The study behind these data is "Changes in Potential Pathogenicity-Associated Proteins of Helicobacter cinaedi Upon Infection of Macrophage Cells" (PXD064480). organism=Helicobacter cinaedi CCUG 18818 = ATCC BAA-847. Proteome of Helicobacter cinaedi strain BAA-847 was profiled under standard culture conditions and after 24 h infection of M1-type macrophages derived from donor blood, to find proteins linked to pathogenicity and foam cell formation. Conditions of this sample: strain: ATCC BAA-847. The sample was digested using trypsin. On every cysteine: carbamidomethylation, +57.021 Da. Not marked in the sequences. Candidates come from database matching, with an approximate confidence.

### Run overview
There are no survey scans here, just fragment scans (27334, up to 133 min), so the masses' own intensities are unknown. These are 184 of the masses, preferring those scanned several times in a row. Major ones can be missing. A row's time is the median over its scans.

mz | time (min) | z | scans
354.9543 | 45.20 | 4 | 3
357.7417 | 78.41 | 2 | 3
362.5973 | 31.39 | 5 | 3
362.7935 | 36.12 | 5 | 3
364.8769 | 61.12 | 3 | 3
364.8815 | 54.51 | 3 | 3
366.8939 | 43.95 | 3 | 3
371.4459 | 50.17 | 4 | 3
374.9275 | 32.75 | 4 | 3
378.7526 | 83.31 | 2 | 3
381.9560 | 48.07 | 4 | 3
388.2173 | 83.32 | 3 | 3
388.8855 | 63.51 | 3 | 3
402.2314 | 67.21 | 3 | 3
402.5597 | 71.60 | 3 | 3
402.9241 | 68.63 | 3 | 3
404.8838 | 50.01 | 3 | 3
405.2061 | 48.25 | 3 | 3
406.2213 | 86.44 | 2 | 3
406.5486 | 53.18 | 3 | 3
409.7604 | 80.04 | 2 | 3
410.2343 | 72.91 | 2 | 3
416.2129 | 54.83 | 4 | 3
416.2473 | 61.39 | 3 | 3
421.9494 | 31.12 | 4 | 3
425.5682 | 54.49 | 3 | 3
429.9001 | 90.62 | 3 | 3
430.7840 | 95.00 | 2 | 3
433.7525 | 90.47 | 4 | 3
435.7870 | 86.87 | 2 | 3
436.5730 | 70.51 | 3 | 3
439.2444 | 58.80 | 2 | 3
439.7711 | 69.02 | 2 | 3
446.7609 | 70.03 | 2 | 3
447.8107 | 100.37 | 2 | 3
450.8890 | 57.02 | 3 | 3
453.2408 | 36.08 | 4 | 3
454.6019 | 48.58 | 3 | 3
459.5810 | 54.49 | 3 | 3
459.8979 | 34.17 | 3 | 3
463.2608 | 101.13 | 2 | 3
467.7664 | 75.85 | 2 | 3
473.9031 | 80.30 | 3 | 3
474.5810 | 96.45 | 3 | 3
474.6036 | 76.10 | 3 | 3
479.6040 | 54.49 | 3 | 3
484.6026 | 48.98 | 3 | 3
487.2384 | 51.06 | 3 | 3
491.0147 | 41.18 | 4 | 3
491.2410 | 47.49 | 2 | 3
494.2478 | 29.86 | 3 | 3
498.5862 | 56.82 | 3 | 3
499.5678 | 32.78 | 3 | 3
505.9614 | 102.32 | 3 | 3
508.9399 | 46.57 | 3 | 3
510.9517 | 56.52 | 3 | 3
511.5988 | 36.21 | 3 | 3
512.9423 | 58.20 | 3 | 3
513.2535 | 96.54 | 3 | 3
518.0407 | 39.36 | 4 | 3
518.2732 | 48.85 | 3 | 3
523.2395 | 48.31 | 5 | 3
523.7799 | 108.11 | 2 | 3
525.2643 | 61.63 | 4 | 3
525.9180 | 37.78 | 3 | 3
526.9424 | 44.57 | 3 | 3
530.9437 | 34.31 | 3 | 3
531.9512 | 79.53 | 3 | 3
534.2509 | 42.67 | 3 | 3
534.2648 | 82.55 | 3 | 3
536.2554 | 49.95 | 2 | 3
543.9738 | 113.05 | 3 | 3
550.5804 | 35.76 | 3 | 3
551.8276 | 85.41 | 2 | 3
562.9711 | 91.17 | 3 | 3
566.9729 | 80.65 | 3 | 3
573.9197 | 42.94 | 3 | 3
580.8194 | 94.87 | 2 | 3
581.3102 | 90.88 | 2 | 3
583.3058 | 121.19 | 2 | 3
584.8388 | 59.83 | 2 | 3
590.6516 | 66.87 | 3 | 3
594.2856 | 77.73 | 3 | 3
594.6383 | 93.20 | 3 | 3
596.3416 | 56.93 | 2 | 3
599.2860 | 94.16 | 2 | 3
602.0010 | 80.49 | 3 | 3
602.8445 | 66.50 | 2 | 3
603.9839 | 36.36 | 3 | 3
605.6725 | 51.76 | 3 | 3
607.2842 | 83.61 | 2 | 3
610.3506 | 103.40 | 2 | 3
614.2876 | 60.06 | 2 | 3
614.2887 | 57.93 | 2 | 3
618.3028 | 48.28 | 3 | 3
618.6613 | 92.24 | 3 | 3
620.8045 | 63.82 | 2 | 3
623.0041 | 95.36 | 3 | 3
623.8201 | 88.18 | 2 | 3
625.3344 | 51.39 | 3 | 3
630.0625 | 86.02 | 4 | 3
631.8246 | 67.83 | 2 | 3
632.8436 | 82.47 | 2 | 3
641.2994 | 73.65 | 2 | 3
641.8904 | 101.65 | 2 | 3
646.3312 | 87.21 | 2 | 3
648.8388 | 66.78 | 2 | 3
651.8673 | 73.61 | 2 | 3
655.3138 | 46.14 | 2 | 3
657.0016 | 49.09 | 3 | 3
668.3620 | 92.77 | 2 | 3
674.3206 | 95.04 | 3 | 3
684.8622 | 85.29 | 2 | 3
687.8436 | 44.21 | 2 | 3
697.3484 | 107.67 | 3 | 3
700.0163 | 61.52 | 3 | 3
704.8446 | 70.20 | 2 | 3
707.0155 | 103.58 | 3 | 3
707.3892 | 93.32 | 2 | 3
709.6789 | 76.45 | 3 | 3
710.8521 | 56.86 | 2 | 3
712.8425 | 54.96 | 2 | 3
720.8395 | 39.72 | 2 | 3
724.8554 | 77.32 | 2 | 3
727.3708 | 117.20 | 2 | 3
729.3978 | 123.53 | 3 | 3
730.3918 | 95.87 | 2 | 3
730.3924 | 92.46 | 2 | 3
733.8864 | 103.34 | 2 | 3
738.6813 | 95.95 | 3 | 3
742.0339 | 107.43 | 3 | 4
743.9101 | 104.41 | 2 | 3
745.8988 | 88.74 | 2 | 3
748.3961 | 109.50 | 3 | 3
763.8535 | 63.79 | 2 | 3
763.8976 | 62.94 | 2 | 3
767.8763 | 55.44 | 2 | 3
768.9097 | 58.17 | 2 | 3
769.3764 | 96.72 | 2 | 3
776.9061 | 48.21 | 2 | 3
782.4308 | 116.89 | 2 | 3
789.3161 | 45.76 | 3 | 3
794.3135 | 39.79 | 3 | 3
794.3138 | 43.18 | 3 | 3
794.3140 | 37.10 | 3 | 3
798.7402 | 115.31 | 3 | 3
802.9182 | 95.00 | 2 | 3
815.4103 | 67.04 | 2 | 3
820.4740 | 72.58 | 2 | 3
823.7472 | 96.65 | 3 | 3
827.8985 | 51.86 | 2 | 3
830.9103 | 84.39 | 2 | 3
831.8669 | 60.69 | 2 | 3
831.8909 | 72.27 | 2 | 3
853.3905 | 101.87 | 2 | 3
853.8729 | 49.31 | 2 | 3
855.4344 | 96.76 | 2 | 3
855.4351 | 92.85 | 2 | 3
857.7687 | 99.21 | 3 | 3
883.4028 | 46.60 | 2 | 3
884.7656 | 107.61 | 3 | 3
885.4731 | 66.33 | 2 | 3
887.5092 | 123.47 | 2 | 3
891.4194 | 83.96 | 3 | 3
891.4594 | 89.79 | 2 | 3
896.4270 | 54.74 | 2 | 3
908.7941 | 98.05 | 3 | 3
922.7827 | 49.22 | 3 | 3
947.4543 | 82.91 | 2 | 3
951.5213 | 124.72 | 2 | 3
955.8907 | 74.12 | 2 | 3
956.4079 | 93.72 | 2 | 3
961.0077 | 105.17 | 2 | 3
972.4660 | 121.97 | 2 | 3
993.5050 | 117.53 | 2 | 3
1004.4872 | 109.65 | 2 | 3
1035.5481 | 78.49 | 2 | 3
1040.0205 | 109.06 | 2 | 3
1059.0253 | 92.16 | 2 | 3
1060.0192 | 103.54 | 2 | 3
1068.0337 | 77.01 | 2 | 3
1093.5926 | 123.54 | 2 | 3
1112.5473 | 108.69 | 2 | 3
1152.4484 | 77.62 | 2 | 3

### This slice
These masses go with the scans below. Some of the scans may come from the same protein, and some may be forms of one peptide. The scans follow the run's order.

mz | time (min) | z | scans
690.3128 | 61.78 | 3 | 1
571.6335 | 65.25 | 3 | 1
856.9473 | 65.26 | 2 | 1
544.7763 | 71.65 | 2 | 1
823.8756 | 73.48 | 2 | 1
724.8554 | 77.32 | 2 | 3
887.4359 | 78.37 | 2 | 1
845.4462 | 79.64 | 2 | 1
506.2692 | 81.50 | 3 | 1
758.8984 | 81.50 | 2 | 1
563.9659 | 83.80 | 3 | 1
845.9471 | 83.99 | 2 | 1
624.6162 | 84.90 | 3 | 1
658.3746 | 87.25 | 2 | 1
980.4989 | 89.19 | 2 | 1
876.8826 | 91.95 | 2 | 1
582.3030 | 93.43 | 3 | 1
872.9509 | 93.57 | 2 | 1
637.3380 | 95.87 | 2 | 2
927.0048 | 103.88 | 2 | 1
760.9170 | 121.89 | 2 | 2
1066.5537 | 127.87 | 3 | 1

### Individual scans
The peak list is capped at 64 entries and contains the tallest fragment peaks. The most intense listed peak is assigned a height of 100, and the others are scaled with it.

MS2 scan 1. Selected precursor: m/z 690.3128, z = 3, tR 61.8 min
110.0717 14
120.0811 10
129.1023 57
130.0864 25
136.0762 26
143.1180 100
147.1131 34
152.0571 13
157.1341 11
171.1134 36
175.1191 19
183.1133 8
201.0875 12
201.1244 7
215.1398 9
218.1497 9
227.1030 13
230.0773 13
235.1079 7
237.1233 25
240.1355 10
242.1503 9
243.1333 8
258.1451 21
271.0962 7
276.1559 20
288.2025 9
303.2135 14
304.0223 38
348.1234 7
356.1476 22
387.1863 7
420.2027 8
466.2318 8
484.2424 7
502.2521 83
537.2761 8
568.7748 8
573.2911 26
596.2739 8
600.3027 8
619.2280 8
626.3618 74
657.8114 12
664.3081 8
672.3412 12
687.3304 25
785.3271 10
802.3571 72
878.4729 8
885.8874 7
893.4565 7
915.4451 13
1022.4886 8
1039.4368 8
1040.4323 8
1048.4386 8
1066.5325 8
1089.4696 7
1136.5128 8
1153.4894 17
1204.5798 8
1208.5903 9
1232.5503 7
Best hit: unidentified

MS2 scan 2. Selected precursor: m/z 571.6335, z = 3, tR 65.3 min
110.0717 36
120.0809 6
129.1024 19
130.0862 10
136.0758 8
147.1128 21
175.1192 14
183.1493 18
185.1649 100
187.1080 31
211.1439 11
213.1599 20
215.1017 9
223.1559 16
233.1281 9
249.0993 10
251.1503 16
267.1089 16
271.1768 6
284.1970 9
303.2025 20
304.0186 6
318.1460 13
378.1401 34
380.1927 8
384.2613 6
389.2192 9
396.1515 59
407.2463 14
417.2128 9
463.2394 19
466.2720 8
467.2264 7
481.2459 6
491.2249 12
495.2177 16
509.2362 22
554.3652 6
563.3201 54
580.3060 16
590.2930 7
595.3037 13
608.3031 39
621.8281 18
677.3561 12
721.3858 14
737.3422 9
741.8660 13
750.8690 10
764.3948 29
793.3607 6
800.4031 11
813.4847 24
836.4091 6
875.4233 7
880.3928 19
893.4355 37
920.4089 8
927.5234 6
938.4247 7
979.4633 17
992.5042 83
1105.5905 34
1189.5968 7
Best hit: LVEEHIVESNPYGVK (99%)
Protein: Diaminopimelate epimerase (dapF, A0ABN0BAS2)
Marked peaks: {"110.07": "Imm-H", "129.10": "y1-H2O", "130.09": "y1-NH3", "136.08": "Imm-Y", "147.11": "y1", "185.16": "a2", "213.16": "b2", "223.16": "internal-HI-CO", "249.10": "internal-EH-H2O", "251.15": "internal-HI", "267.11": "internal-EH", "303.20": "y3", "318.15": "internal-PYG", "378.14": "internal-EEH-H2O", "380.19": "internal-EHI", "396.15": "internal-EEH", "417.21": "internal-PYGV", "495.22": "internal-VEEH", "509.24": "internal-EEHI", "563.32": "y5", "580.31": "a5", "590.29": "b5-H2O", "608.30": "b5", "621.83": "y11²⁺", "677.36": "y6", "721.39": "b6", "741.87": "y13-H2O²⁺", "750.87": "y13²⁺", "764.39": "y7", "800.40": "y14²⁺", "875.42": "y8-H2O", "893.44": "y8", "992.50": "y9", "1105.59": "y10"}

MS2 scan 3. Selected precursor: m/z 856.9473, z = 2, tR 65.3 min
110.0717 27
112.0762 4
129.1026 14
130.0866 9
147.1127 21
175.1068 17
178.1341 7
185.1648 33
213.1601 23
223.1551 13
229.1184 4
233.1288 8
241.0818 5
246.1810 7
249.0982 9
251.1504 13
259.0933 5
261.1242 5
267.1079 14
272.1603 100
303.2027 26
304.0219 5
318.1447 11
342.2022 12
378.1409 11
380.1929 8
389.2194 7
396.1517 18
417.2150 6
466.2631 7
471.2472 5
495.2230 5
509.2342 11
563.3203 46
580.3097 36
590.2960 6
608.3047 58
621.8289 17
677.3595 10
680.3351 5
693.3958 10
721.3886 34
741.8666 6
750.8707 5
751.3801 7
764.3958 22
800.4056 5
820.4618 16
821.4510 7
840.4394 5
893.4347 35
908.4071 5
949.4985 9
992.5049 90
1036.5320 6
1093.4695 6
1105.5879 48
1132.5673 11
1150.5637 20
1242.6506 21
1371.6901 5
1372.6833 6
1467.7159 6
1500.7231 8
Same neutral mass as scan 2, at another charge and at about the same time. Recurring here: that scan's y6, y7, y8, y9, y10, y11²⁺, y13²⁺ and y14²⁺.
Best hit: LVEEHIVESNPYGVK (99%)
Protein: Diaminopimelate epimerase (dapF, A0ABN0BAS2)
Marked peaks: {"110.07": "Imm-H", "129.10": "y1-H2O", "130.09": "y1-NH3", "147.11": "y1", "185.16": "a2", "213.16": "b2", "223.16": "internal-HI-CO", "229.12": "internal-VE", "233.13": "internal-PY-CO", "241.08": "internal-EE-H2O", "246.18": "y2", "249.10": "internal-EH-H2O", "251.15": "internal-HI", "259.09": "internal-EE", "261.12": "internal-PY", "267.11": "internal-EH", "303.20": "y3", "318.14": "internal-PYG", "342.20": "b3", "378.14": "internal-EEH-H2O", "380.19": "internal-EHI", "396.15": "internal-EEH", "417.22": "internal-PYGV", "466.26": "y4", "471.25": "b4", "495.22": "internal-VEEH", "509.23": "internal-EEHI", "563.32": "y5", "580.31": "a5", "590.30": "b5-H2O", "608.30": "b5", "621.83": "y11²⁺", "677.36": "y6", "693.40": "a6", "721.39": "b6", "741.87": "y13-H2O²⁺", "750.87": "y13²⁺", "764.40": "y7", "800.41": "y14²⁺", "820.46": "b7", "893.43": "y8", "949.50": "b8", "992.50": "y9", "1036.53": "b9", "1105.59": "y10", "1132.57": "b10-H2O", "1150.56": "b10", "1242.65": "y11", "1371.69": "y12", "1372.68": "y12 isotope", "1467.72": "b13", "1500.72": "y13"}

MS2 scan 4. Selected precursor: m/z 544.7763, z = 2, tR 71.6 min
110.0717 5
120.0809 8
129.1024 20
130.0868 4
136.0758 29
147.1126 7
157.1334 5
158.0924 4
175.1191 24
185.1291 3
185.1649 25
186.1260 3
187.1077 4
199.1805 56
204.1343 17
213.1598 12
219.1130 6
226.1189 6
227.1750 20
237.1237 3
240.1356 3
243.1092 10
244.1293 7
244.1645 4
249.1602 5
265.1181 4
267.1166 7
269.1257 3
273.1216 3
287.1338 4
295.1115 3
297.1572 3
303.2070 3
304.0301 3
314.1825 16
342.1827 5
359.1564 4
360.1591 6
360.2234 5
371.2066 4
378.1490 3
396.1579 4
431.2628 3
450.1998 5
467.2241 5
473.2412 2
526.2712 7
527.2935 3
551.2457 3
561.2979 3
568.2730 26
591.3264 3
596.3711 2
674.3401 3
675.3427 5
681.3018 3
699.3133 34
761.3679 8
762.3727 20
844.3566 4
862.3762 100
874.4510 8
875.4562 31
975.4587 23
Best hit: ILYMTYER (99%)
Protein: Diaminopimelate epimerase (dapF, A0ABN0BAS2)
Marked peaks: {"136.08": "Imm-Y", "158.09": "y1-NH3", "175.12": "y1", "199.18": "a2", "227.18": "b2", "237.12": "internal-TY-CO", "265.12": "internal-TY", "267.12": "internal-YM-CO", "287.13": "y2-NH3", "295.11": "internal-YM", "378.15": "internal-YMT-H2O", "396.16": "internal-YMT", "450.20": "y3-NH3", "467.22": "y3", "551.25": "y4-NH3", "568.27": "y4", "681.30": "y5-H2O", "699.31": "y5", "862.38": "y6", "975.46": "y7"}

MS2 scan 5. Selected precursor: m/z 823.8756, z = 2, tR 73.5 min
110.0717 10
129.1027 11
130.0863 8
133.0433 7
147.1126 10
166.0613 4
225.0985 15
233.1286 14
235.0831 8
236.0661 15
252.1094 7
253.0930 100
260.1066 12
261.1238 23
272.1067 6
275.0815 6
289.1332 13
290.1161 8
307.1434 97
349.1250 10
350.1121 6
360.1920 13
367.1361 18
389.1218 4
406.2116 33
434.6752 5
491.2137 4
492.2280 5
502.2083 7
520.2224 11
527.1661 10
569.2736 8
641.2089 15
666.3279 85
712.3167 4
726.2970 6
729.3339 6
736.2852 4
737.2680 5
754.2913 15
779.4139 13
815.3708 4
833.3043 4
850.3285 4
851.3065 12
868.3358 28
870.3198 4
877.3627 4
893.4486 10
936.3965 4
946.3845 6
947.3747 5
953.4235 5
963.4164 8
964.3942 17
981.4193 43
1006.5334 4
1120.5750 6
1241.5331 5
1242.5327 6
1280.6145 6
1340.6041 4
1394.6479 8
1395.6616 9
Best hit: unidentified

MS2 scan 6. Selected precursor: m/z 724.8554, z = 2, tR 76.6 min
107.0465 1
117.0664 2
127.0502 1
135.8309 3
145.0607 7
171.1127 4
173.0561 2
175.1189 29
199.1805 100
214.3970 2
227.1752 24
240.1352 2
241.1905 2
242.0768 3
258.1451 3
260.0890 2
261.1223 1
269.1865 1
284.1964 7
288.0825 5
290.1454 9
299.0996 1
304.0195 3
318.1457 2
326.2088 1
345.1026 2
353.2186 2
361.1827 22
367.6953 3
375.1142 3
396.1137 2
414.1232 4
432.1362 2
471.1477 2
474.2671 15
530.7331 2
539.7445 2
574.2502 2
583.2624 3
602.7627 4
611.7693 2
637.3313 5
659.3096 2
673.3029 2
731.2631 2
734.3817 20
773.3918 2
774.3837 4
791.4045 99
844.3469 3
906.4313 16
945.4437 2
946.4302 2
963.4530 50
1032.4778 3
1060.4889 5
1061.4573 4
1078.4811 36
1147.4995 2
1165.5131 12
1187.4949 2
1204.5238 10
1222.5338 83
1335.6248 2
Best hit: LIGSN(deam)GDGPYLADR (99%)
Protein: Ferritin (ftnA, A0AAI8QI55)
Marked peaks: {"117.07": "internal-GS-CO", "127.05": "internal-GS-H2O", "145.06": "internal-GS", "171.11": "internal-IG", "173.06": "internal-N(deam)G", "175.12": "y1", "199.18": "a2", "227.18": "b2", "240.14": "internal-IGS-H2O", "242.08": "internal-GSN(deam)-H2O", "258.15": "internal-IGS", "260.09": "internal-GSN(deam)", "261.12": "internal-PY", "284.20": "b3", "288.08": "internal-N(deam)GD", "290.15": "y2", "318.15": "internal-GPY", "345.10": "internal-N(deam)GDG", "353.22": "b4-H2O", "361.18": "y3", "375.11": "internal-SN(deam)GD", "474.27": "y4", "530.73": "y10-H2O²⁺", "539.74": "y10²⁺", "574.25": "y11-H2O²⁺", "583.26": "y11²⁺", "602.76": "y12-H2O²⁺", "611.77": "y12²⁺", "637.33": "y5", "659.31": "y13-H2O²⁺", "734.38": "y6", "773.39": "y7-H2O", "774.38": "y7-NH3", "791.40": "y7", "906.43": "y8", "945.44": "y9-H2O", "946.43": "y9-NH3", "963.45": "y9", "1061.46": "y10-NH3", "1078.48": "y10", "1147.50": "y11-H2O", "1165.51": "y11", "1204.52": "y12-H2O", "1222.53": "y12", "1335.62": "y13"}

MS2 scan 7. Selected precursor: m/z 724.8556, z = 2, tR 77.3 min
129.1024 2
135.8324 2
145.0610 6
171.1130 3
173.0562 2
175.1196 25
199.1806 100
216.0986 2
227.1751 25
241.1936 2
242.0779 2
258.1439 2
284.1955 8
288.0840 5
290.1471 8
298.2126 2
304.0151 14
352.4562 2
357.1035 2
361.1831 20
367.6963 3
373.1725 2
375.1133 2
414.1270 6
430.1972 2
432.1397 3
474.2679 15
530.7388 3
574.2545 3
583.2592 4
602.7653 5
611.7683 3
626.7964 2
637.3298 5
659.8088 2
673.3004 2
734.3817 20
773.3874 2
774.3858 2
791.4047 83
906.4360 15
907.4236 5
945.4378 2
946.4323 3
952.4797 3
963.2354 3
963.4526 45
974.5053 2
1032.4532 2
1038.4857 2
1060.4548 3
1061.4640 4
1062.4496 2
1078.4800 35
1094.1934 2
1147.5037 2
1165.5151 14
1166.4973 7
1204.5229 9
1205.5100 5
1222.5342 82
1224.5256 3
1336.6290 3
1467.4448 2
Same precursor as scan 6. The peaks in common include scan 6's y7, y8, y9, y10, y11, y11²⁺, y12 and y12²⁺.
Best hit: LIGSN(deam)GDGPYLADR (99%)
Protein: Ferritin (ftnA, A0AAI8QI55)
Marked peaks: {"145.06": "internal-GS", "171.11": "internal-IG", "173.06": "internal-N(deam)G", "175.12": "y1", "199.18": "a2", "227.18": "b2", "258.14": "internal-IGS", "284.20": "b3", "288.08": "internal-N(deam)GD", "290.15": "y2", "361.18": "y3", "373.17": "internal-IGSN(deam)", "375.11": "internal-SN(deam)GD", "474.27": "y4", "530.74": "y10-H2O²⁺", "574.25": "y11-H2O²⁺", "583.26": "y11²⁺", "602.77": "y12-H2O²⁺", "611.77": "y12²⁺", "637.33": "y5", "734.38": "y6", "773.39": "y7-H2O", "774.39": "y7-NH3", "791.40": "y7", "906.44": "y8", "945.44": "y9-H2O", "946.43": "y9-NH3", "963.45": "y9", "1061.46": "y10-NH3", "1078.48": "y10", "1147.50": "y11-H2O", "1165.52": "y11", "1204.52": "y12-H2O", "1205.51": "y12-NH3", "1222.53": "y12"}

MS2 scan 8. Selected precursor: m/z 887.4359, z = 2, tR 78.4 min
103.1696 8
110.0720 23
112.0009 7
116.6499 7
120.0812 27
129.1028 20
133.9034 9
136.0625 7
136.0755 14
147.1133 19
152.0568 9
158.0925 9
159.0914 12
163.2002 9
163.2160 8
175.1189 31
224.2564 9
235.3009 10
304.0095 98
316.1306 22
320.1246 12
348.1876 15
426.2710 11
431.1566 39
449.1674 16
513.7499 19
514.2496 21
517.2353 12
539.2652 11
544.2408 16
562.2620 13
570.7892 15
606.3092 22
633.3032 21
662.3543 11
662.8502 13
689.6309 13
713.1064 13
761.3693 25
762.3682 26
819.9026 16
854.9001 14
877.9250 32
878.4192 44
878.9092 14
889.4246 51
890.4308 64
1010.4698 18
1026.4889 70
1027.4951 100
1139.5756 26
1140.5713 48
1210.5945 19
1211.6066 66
Best hit: EGFDIALHQQCNALR selected as M+2 (99%)
Protein: UDP-N-acetylenolpyruvoylglucosamine reductase (murB, A0AAI8MP96)
Marked peaks: {"110.07": "Imm-H", "120.08": "Imm-F", "158.09": "y1-NH3", "175.12": "y1", "316.13": "b3-H2O", "320.12": "internal-GFD", "431.16": "b4-H2O", "449.17": "b4", "513.75": "y8²⁺", "514.25": "y8²⁺ isotope", "544.24": "b5-H2O", "633.30": "y5", "662.35": "y11²⁺", "662.85": "y11²⁺ isotope", "761.37": "y6", "762.37": "y6 isotope", "877.93": "p-NH3²⁺", "878.42": "p-NH3²⁺ isotope", "889.42": "y7", "890.43": "y7 isotope", "1026.49": "y8", "1027.50": "y8 isotope", "1139.58": "y9", "1140.57": "y9 isotope", "1210.59": "y10", "1211.61": "y10 isotope"}

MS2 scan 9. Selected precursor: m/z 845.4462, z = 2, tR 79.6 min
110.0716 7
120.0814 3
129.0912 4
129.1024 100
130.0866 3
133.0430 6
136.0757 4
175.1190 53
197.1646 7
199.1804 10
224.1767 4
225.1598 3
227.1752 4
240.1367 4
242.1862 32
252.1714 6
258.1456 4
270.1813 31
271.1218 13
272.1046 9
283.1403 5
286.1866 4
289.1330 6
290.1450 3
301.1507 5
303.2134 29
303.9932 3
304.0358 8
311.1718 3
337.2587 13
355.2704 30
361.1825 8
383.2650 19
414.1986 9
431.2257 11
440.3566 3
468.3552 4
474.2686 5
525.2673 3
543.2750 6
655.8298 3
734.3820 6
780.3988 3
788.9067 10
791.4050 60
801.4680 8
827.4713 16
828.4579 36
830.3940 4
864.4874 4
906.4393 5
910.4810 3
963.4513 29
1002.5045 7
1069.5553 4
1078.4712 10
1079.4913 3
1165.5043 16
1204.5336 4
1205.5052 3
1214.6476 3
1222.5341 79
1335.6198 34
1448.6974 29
Against scan 7, this peptide measures about 241.18 Da heavier. Recurring here: scan 7's y4, y6, y7, y8, y9, y10, y11 and y12. Shifted by that mass: scan 7's b2 to 468.36 (b4 here).
Best hit: IKLIGSN(deam)GDGPYLADR (99%)
Protein: Ferritin (ftnA, A0AAI8QI55)
Marked peaks: {"136.08": "Imm-Y", "175.12": "y1", "199.18": "internal-LI-CO", "224.18": "b2-H2O", "225.16": "b2-NH3", "227.18": "internal-LI", "240.14": "internal-IGS-H2O", "242.19": "b2", "258.15": "internal-IGS", "290.15": "y2", "337.26": "b3-H2O", "355.27": "b3", "361.18": "y3", "431.23": "internal-GPYL", "440.36": "a4", "468.36": "b4", "474.27": "y4", "734.38": "y6", "788.91": "y15²⁺", "791.41": "y7", "906.44": "y8", "963.45": "y9", "1078.47": "y10", "1165.50": "y11", "1204.53": "y12-H2O", "1205.51": "y12-NH3", "1222.53": "y12", "1335.62": "y13", "1448.70": "y14"}

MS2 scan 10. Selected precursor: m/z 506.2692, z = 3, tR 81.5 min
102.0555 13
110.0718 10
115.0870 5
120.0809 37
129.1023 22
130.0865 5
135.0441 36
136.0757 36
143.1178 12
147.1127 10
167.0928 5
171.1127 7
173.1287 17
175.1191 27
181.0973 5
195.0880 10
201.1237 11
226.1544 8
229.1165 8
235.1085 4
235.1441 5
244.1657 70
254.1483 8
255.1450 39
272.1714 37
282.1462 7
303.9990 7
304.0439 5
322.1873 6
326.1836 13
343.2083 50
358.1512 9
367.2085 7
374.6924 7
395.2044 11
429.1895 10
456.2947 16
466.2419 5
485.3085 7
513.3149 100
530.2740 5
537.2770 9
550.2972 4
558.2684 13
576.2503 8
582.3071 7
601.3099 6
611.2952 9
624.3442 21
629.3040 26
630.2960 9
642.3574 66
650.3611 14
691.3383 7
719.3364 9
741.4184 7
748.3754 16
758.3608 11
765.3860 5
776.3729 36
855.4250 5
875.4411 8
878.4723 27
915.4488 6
Best hit: SIGHYAFVEGIAPR (99%)
Protein: Diaminopimelate epimerase (dapF, A0ABN0BAS2)
Marked peaks: {"102.06": "Imm-E", "110.07": "Imm-H", "120.08": "Imm-F", "136.08": "Imm-Y", "143.12": "internal-IG-CO", "167.09": "internal-GH-CO", "171.11": "internal-IG", "173.13": "a2", "175.12": "y1", "195.09": "internal-GH", "201.12": "b2", "229.12": "internal-VE", "235.11": "internal-YA", "255.15": "y2-NH3", "272.17": "y2", "326.18": "y3-NH3", "343.21": "y3", "358.15": "internal-GHY", "367.21": "a4", "395.20": "b4", "429.19": "internal-GHYA", "456.29": "y4", "513.31": "y5", "530.27": "a5", "558.27": "b5", "601.31": "a6", "611.30": "b6-H2O", "624.34": "y6-H2O", "629.30": "b6", "642.36": "y6", "748.38": "a7", "758.36": "b7-H2O", "776.37": "b7", "875.44": "b8"}

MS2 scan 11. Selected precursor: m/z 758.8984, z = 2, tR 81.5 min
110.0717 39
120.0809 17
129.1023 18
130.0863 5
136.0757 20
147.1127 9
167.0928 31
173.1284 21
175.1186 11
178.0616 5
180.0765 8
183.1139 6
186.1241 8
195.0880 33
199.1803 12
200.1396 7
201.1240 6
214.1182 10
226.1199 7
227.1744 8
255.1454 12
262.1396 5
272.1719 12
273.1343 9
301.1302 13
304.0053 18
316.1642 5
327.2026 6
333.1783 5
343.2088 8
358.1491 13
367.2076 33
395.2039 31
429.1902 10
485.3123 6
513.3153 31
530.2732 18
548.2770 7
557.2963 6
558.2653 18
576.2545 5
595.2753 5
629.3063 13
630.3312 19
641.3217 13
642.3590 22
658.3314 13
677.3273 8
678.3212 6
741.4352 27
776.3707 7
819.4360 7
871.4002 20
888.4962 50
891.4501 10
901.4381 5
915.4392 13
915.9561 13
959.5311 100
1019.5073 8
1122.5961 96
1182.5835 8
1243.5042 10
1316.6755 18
Same neutral mass as scan 10, at another charge and at about the same time. The peaks in common include scan 10's b5, b6, b7, y1, y2, y3, y5 and y6.
Best hit: SIGHYAFVEGIAPR (99%)
Protein: Diaminopimelate epimerase (dapF, A0ABN0BAS2)
Marked peaks: {"110.07": "Imm-H", "120.08": "Imm-F", "136.08": "Imm-Y", "167.09": "internal-GH-CO", "173.13": "a2", "175.12": "y1", "183.11": "b2-H2O", "195.09": "internal-GH", "201.12": "b2", "255.15": "y2-NH3", "272.17": "y2", "273.13": "internal-HY-CO", "301.13": "internal-HY", "343.21": "y3", "358.15": "internal-GHY", "367.21": "a4", "395.20": "b4", "429.19": "internal-GHYA", "513.32": "y5", "530.27": "a5", "558.27": "b5", "629.31": "b6", "630.33": "y11²⁺", "642.36": "y6", "776.37": "b7", "888.50": "y8", "959.53": "y9", "1122.60": "y10", "1316.68": "y12"}

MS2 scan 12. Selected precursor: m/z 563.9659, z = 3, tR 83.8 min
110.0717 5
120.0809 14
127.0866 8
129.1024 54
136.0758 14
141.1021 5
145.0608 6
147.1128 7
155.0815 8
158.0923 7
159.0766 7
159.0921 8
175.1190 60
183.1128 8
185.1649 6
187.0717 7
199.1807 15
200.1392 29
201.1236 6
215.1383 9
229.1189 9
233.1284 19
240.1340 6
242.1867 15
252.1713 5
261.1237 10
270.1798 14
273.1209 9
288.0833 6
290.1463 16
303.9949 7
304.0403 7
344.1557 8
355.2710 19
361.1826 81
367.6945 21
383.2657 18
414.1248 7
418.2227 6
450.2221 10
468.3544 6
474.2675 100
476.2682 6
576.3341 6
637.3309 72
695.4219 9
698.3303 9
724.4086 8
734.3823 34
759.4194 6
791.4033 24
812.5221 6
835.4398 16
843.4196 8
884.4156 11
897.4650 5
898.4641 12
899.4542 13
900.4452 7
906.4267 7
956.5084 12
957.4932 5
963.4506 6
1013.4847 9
The same neutral mass as scan 9, in a different charge state, but 4 min later. Recurring here: scan 9's y1, y2, y3, y4, y6, y7, y8 and y9.
Best hit: IKLIGSN(deam)GDGPYLADR (95%)
Protein: Ferritin (ftnA, A0AAI8QI55)
Marked peaks: {"127.09": "internal-GP-CO", "136.08": "Imm-Y", "145.06": "internal-GS", "155.08": "internal-GP", "158.09": "y1-NH3", "159.08": "internal-AD-CO", "175.12": "y1", "187.07": "internal-AD", "233.13": "internal-PY-CO", "242.19": "b2", "261.12": "internal-PY", "273.12": "y2-NH3", "288.08": "internal-N(deam)GD", "290.15": "y2", "344.16": "y3-NH3", "355.27": "b3", "361.18": "y3", "367.69": "y6²⁺", "468.35": "b4", "474.27": "y4", "637.33": "y5", "734.38": "y6", "791.40": "y7", "906.43": "y8", "956.51": "b10", "963.45": "y9"}

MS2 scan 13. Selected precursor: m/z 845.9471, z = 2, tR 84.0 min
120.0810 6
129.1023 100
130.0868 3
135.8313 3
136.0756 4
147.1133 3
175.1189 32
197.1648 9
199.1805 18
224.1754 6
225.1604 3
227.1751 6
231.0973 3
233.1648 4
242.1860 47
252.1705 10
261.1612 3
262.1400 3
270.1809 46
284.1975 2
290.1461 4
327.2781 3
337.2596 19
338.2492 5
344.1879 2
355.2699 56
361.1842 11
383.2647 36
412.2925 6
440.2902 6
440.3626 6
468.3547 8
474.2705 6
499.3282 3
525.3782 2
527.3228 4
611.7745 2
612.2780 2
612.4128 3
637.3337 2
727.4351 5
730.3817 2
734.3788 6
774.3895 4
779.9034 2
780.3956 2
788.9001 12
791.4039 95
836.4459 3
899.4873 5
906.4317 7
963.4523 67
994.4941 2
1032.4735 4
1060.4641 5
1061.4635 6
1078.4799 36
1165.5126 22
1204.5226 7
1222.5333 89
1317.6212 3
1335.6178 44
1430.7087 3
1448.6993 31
Best hit: IKLIGSN(deam)GDGPYLADR selected as M+1 (90%)
Protein: Ferritin (ftnA, A0AAI8QI55)
Marked peaks: {"136.08": "Imm-Y", "175.12": "y1", "199.18": "internal-LI-CO", "224.18": "b2-H2O", "225.16": "b2-NH3", "227.18": "internal-LI", "242.19": "b2", "284.20": "internal-LIG", "290.15": "y2", "327.28": "a3", "337.26": "b3-H2O", "355.27": "b3", "361.18": "y3", "412.29": "internal-KLIG", "440.36": "a4", "468.35": "b4", "474.27": "y4", "525.38": "b5", "611.77": "y12²⁺", "612.28": "y12²⁺ isotope", "612.41": "b6", "637.33": "y5", "727.44": "b7", "734.38": "y6", "779.90": "y15-H2O²⁺", "780.40": "y15-NH3²⁺", "788.90": "y15²⁺", "791.40": "y7", "836.45": "p-H2O²⁺", "899.49": "b9", "906.43": "y8", "963.45": "y9", "1060.46": "y10-H2O", "1061.46": "y10-NH3", "1078.48": "y10", "1165.51": "y11", "1204.52": "y12-H2O", "1222.53": "y12", "1335.62": "y13", "1448.70": "y14"}

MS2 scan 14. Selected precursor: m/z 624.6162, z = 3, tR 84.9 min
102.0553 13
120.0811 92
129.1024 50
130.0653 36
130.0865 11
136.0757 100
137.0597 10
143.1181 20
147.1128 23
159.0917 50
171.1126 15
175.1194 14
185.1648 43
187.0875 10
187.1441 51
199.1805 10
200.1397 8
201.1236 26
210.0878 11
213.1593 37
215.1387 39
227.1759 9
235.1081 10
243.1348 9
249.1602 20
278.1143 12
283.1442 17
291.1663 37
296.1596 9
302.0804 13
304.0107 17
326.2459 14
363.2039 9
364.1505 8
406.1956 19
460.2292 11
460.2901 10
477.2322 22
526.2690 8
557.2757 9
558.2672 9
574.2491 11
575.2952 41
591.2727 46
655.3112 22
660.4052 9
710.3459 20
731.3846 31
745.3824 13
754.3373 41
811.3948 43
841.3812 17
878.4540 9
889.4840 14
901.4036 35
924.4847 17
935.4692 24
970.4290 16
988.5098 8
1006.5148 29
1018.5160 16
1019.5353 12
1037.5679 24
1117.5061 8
Best hit: KYAYEWEFYNADGSK selected as M+1 (99%)
Protein: Diaminopimelate epimerase (dapF, A0ABN0BAS2)
Marked peaks: {"102.06": "Imm-E", "120.08": "Imm-F", "129.10": "y1-H2O", "130.09": "y1-NH3", "136.08": "Imm-Y", "147.11": "y1", "159.09": "Imm-W", "291.17": "y3", "363.20": "b3", "364.15": "internal-AYE", "406.20": "y4", "477.23": "y5", "526.27": "b4", "574.25": "y6-NH3", "591.27": "y6", "655.31": "b5", "754.34": "y7", "841.38": "b6", "901.40": "y8", "970.43": "b7", "1117.51": "b8"}

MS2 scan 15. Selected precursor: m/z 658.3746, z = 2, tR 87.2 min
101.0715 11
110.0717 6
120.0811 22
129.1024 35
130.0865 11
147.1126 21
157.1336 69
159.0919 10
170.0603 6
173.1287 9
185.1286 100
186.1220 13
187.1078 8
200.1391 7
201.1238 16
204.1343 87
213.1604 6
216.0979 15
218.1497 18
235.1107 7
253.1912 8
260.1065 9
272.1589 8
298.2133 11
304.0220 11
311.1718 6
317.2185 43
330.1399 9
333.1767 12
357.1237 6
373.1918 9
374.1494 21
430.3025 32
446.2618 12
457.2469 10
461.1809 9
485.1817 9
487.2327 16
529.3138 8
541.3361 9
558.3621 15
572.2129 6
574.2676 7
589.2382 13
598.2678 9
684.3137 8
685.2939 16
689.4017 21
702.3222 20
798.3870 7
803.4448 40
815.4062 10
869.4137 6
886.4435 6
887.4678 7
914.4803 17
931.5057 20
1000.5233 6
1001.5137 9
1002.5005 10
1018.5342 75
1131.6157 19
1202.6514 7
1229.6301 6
Best hit: LALSQNMQIIGK (99%)
Protein: UDP-N-acetylenolpyruvoylglucosamine reductase (murB, A0AAI8MP96)
Marked peaks: {"101.07": "Imm-Q", "129.10": "y1-H2O", "130.09": "y1-NH3", "147.11": "y1", "157.13": "a2", "173.13": "internal-LS-CO", "185.13": "b2", "186.12": "y2-H2O", "187.11": "y2-NH3", "201.12": "internal-LS", "204.13": "y2", "216.10": "internal-SQ", "260.11": "internal-MQ", "272.16": "internal-ALS", "298.21": "b3", "317.22": "y3", "330.14": "internal-SQN", "373.19": "internal-MQI", "374.15": "internal-QNM", "430.30": "y4", "461.18": "internal-SQNM", "487.23": "internal-NMQI", "541.34": "y5-NH3", "558.36": "y5", "689.40": "y6", "803.44": "y7", "869.41": "b8-NH3", "886.44": "b8", "914.48": "y8-NH3", "931.51": "y8", "1000.52": "y9-H2O", "1001.51": "y9-NH3", "1018.53": "y9", "1131.62": "y10", "1202.65": "y11"}

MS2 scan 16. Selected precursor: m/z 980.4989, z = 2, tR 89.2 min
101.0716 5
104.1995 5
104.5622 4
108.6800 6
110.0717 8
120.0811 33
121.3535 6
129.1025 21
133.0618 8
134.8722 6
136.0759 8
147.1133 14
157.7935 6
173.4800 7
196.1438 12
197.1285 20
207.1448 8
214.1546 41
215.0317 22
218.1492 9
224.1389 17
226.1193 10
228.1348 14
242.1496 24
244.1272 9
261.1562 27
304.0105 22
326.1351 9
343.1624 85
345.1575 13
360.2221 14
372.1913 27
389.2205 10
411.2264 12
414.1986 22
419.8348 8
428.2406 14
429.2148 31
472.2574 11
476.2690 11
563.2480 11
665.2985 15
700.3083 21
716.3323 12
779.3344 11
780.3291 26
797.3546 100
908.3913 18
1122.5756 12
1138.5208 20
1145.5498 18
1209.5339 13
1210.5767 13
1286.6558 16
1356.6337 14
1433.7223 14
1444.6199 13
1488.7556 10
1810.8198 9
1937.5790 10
Best hit: INDIAFSEQHANFLVNK (90%)
Protein: UDP-N-acetylenolpyruvoylglucosamine reductase (murB, A0AAI8MP96)
Marked peaks: {"101.07": "Imm-Q", "110.07": "Imm-H", "120.08": "Imm-F", "129.10": "y1-H2O", "147.11": "y1", "228.13": "b2", "244.13": "y2-NH3", "261.16": "y2", "326.14": "b3-NH3", "343.16": "b3", "360.22": "y3", "414.20": "internal-NDIA", "1138.52": "b10-NH3", "1286.66": "y11", "1433.72": "y12"}

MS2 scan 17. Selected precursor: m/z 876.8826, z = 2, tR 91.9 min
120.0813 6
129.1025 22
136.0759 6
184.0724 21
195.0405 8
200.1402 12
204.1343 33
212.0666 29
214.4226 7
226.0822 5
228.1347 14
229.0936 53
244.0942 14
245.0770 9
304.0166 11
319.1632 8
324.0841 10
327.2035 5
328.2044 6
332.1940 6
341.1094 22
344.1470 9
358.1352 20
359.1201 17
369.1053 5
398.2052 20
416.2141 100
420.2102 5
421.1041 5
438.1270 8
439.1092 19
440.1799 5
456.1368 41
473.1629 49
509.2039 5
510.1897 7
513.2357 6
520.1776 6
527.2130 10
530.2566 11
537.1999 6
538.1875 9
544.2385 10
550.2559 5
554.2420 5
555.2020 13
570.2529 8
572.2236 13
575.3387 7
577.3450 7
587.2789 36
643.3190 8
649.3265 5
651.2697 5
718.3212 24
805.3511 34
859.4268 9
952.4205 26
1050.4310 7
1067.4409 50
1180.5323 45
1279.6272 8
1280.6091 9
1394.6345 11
Best hit: NNEDVIDFSMGNPDGK selected as M+1 (90%)
Marked peaks: {"120.08": "Imm-F", "129.10": "y1-H2O", "204.13": "y2", "212.07": "b2-NH3", "226.08": "internal-NE-H2O", "229.09": "b2", "244.09": "internal-NE", "245.08": "internal-ED", "319.16": "y3", "341.11": "b3-NH3", "344.15": "internal-EDV", "358.14": "b3", "359.12": "internal-NED", "398.21": "y4-H2O", "416.21": "y4", "456.14": "b4-NH3", "473.16": "b4", "513.24": "y5-NH3", "530.26": "y5", "555.20": "b5-NH3", "570.25": "y6-NH3", "587.28": "y6", "718.32": "y7", "805.35": "y8", "952.42": "y9", "1067.44": "y10", "1180.53": "y11", "1394.63": "y13"}

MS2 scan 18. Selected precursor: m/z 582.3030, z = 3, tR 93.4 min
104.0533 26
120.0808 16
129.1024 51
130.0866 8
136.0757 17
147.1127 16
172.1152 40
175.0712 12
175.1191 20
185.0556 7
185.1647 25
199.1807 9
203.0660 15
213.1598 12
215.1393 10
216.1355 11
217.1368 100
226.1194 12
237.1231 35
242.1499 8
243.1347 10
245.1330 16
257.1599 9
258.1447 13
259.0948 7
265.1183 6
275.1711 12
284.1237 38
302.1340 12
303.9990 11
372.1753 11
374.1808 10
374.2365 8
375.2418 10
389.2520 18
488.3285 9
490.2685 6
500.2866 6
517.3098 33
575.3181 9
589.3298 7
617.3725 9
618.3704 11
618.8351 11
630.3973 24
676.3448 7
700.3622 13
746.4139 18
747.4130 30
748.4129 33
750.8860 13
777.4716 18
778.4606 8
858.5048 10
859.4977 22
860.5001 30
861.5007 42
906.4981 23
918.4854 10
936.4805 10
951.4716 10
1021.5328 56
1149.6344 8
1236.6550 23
Best hit: MLTYSKDEFLQTLR (99%)
Protein: Diaminopimelate epimerase (dapF, A0ABN0BAS2)
Marked peaks: {"104.05": "Imm-M", "120.08": "Imm-F", "136.08": "Imm-Y", "175.12": "y1", "217.14": "a2", "245.13": "b2", "389.25": "y3", "490.27": "internal-FLQT", "500.29": "y4-NH3", "517.31": "y4", "575.32": "y9²⁺", "618.84": "y10²⁺", "630.40": "y5", "700.36": "y11²⁺", "750.89": "y12²⁺", "777.47": "y6", "906.50": "y7", "1021.53": "y8", "1149.63": "y9", "1236.66": "y10"}

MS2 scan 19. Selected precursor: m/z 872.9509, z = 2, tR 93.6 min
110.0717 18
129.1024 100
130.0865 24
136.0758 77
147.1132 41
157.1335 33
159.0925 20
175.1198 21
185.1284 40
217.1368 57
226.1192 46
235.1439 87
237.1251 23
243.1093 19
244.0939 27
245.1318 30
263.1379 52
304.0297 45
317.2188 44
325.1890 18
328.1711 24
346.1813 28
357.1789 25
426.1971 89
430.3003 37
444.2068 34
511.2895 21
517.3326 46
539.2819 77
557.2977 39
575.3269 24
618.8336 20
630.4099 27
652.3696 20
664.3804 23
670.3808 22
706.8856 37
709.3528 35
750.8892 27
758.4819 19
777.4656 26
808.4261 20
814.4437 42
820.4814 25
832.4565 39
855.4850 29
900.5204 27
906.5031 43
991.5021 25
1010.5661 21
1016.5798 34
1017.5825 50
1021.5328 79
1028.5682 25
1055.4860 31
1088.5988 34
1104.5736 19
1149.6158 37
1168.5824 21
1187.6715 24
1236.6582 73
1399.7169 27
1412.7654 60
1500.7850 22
The same neutral mass as scan 18, in a different charge state and at about the same time. The peaks in common include scan 18's y6, y7, y8, y9, y9²⁺, y10, y10²⁺ and y12²⁺.
Best hit: MLTYSKDEFLQTLR (99%)
Protein: Diaminopimelate epimerase (dapF, A0ABN0BAS2)
Marked peaks: {"136.08": "Imm-Y", "175.12": "y1", "217.14": "a2", "245.13": "b2", "328.17": "b3-H2O", "346.18": "b3", "575.33": "y9²⁺", "618.83": "y10²⁺", "750.89": "y12²⁺", "777.47": "y6", "906.50": "y7", "1021.53": "y8", "1149.62": "y9", "1236.66": "y10", "1399.72": "y11", "1500.79": "y12"}

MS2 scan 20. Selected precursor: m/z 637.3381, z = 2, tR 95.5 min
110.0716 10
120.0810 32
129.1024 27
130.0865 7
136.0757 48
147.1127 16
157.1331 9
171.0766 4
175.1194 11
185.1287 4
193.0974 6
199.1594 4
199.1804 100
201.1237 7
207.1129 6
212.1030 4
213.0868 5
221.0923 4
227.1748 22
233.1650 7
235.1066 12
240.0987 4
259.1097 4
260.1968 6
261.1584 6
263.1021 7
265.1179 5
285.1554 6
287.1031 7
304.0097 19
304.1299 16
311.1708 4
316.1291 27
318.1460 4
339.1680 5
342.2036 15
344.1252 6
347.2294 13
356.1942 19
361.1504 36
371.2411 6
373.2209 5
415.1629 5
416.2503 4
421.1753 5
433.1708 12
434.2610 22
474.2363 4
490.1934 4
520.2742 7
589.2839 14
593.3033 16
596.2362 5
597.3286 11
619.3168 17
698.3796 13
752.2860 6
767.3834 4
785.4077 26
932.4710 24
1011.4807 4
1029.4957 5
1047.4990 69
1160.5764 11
Best hit: IIDFSTYSSLK (99%)
Protein: UDP-N-acetylenolpyruvoylglucosamine reductase (murB, A0AAI8MP96)
Marked peaks: {"120.08": "Imm-F", "129.10": "y1-H2O", "130.09": "y1-NH3", "136.08": "Imm-Y", "147.11": "y1", "199.18": "a2", "201.12": "internal-SL", "207.11": "internal-FS-CO", "227.17": "b2", "235.11": "internal-FS", "260.20": "y2", "263.10": "internal-DF", "265.12": "internal-TY", "342.20": "b3", "347.23": "y3", "416.25": "y4-H2O", "434.26": "y4", "597.33": "y5", "698.38": "y6", "767.38": "y7-H2O", "785.41": "y7", "932.47": "y8", "1029.50": "y9-H2O", "1047.50": "y9", "1160.58": "y10"}

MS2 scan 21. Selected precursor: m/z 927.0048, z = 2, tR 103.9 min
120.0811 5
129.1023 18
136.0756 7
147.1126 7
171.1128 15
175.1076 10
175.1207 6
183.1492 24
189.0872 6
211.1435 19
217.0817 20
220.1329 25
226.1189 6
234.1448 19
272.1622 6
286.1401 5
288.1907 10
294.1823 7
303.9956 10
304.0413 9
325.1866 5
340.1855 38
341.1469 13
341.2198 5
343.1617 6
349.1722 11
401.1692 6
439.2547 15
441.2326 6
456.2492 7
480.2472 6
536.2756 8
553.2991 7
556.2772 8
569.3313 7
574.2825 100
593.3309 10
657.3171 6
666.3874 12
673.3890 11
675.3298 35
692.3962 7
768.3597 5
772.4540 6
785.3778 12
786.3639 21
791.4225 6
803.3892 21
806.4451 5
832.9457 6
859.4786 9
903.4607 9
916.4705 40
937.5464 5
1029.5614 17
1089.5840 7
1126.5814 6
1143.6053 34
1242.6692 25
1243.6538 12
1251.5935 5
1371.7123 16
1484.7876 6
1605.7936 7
Best hit: IGTPLEVNLIQTPQDSK (99%)
Protein: UDP-N-acetylenolpyruvoylglucosamine reductase (murB, A0AAI8MP96)
Marked peaks: {"129.10": "y1-H2O", "147.11": "y1", "171.11": "b2", "183.15": "internal-PL-CO", "211.14": "internal-PL", "226.12": "internal-PQ", "234.14": "y2", "272.16": "b3", "340.19": "internal-PLE", "341.15": "internal-PQD", "341.22": "internal-NLI", "343.16": "internal-EVN", "349.17": "y3", "439.25": "internal-PLEV", "441.23": "internal-TPLE", "553.30": "internal-PLEVN", "556.28": "y5-H2O", "574.28": "y5", "593.33": "b6-H2O", "657.32": "y6-H2O", "675.33": "y6", "692.40": "b7-H2O", "785.38": "y7-H2O", "786.36": "y7-NH3", "791.42": "y14²⁺", "803.39": "y7", "806.45": "b8-H2O", "832.95": "y15-H2O²⁺", "916.47": "y8", "1029.56": "y9", "1126.58": "y10-NH3", "1143.61": "y10", "1242.67": "y11", "1371.71": "y12", "1484.79": "y13"}

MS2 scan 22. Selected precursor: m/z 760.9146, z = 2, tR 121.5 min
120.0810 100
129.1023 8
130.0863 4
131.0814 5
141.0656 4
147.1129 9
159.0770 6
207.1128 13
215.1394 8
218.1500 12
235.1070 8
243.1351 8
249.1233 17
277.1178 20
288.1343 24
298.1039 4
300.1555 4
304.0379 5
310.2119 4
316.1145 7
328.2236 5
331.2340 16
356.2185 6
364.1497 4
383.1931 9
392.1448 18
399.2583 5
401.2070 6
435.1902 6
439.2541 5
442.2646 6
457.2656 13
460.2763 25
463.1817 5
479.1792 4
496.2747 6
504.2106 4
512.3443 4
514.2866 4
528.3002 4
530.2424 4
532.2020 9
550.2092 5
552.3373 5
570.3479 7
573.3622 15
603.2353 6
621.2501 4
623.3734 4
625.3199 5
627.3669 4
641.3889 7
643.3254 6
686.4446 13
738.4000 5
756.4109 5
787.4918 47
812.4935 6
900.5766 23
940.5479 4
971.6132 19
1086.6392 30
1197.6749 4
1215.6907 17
Best hit: ASFEDAITLIELAK (99%)
Protein: UDP-N-acetylenolpyruvoylglucosamine reductase (murB, A0AAI8MP96)
Marked peaks: {"120.08": "Imm-F", "129.10": "y1-H2O", "130.09": "y1-NH3", "131.08": "a2", "141.07": "b2-H2O", "147.11": "y1", "159.08": "b2", "207.11": "internal-SF-CO", "215.14": "internal-IT", "218.15": "y2", "235.11": "internal-SF", "243.14": "internal-IE", "249.12": "internal-FE-CO", "277.12": "internal-FE", "288.13": "b3-H2O", "298.10": "internal-EDA-H2O", "300.16": "internal-DAI", "310.21": "internal-ITL-H2O", "316.11": "internal-EDA", "328.22": "internal-ITL", "331.23": "y3", "356.22": "internal-LIE", "364.15": "internal-SFE", "392.14": "internal-FED", "399.26": "internal-AITL", "435.19": "b4", "442.26": "y4-H2O", "457.27": "internal-TLIE", "460.28": "y4", "463.18": "internal-FEDA", "479.18": "internal-SFED", "532.20": "b5-H2O", "550.21": "b5", "573.36": "y5", "603.24": "b6-H2O", "621.25": "b6", "686.44": "y6", "787.49": "y7", "900.58": "y8", "971.61": "y9", "1086.64": "y10", "1197.67": "y11-H2O", "1215.69": "y11"}

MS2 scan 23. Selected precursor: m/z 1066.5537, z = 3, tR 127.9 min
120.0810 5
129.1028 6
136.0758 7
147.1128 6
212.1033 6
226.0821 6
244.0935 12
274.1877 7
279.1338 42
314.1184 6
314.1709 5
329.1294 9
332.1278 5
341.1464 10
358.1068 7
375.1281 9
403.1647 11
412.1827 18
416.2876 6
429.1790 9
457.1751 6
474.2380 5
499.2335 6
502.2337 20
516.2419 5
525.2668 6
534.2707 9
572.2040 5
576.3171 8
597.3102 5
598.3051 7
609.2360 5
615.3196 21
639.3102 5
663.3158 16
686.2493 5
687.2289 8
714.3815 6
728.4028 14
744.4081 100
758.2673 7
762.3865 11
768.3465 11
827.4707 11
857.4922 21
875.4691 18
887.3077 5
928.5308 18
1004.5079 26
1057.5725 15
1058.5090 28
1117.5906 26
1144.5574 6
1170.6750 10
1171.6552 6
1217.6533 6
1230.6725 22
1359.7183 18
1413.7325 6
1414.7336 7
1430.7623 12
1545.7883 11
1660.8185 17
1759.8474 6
Best hit: unknown
Several fragments fit a peptide of similar m/z: QDMVDDAELLELVEMEVR, charge 2, m/z 1067.51; its peaks: b2 244.09, y2 274.19, y4 534.27, y5 663.32, y6 762.39, y7 875.47, y8 1004.51, y9 1117.59, y10 1230.67, y11 1359.72, y12 1430.76, y13 1545.79, y14 1660.82

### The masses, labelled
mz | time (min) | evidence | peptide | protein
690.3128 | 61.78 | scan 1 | unknown | -
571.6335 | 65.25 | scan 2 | LVEEHIVESNPYGVK | dapF
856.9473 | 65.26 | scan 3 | LVEEHIVESNPYGVK | dapF
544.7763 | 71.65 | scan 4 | ILYMTYER | dapF
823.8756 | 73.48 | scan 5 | unknown | -
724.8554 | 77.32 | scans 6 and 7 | LIGSN(deam)GDGPYLADR | ftnA
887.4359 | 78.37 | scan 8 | EGFDIALHQQCNALR selected as M+2 | murB
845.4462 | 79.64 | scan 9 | IKLIGSN(deam)GDGPYLADR | ftnA
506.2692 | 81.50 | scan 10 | SIGHYAFVEGIAPR | dapF
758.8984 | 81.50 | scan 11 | SIGHYAFVEGIAPR | dapF
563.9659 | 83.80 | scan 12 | IKLIGSN(deam)GDGPYLADR | ftnA
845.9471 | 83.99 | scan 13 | IKLIGSN(deam)GDGPYLADR selected as M+1 | ftnA
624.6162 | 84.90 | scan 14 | KYAYEWEFYNADGSK selected as M+1 | dapF
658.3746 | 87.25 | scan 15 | LALSQNMQIIGK | murB
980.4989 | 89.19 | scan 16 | INDIAFSEQHANFLVNK | murB
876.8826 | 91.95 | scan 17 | NNEDVIDFSMGNPDGK selected as M+1 | -
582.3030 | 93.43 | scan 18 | MLTYSKDEFLQTLR | dapF
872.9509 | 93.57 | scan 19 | MLTYSKDEFLQTLR | dapF
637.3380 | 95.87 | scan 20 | IIDFSTYSSLK | murB
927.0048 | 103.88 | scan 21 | IGTPLEVNLIQTPQDSK | murB
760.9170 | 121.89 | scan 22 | ASFEDAITLIELAK | murB
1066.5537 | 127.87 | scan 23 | unknown | -

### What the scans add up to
- Scans 2, 3, 4, 10, 11, 14, 18 and 19: 5 peptides of Diaminopimelate epimerase (dapF, A0ABN0BAS2). These scans cover residues 59-73, 83-96, 128-142, 163-176 and 197-204 of its 272 residues.
- Scans 6, 7, 9, 12 and 13: 2 peptides of Ferritin (ftnA, A0AAI8QI55). These scans cover residues 141-156 of its 163 residues.
- Scans 8, 15, 16, 20, 21 and 22: 6 peptides of UDP-N-acetylenolpyruvoylglucosamine reductase (murB, A0AAI8MP96). These scans cover residues 5-44, 163-177, 212-228 and 231-244 of its 263 residues.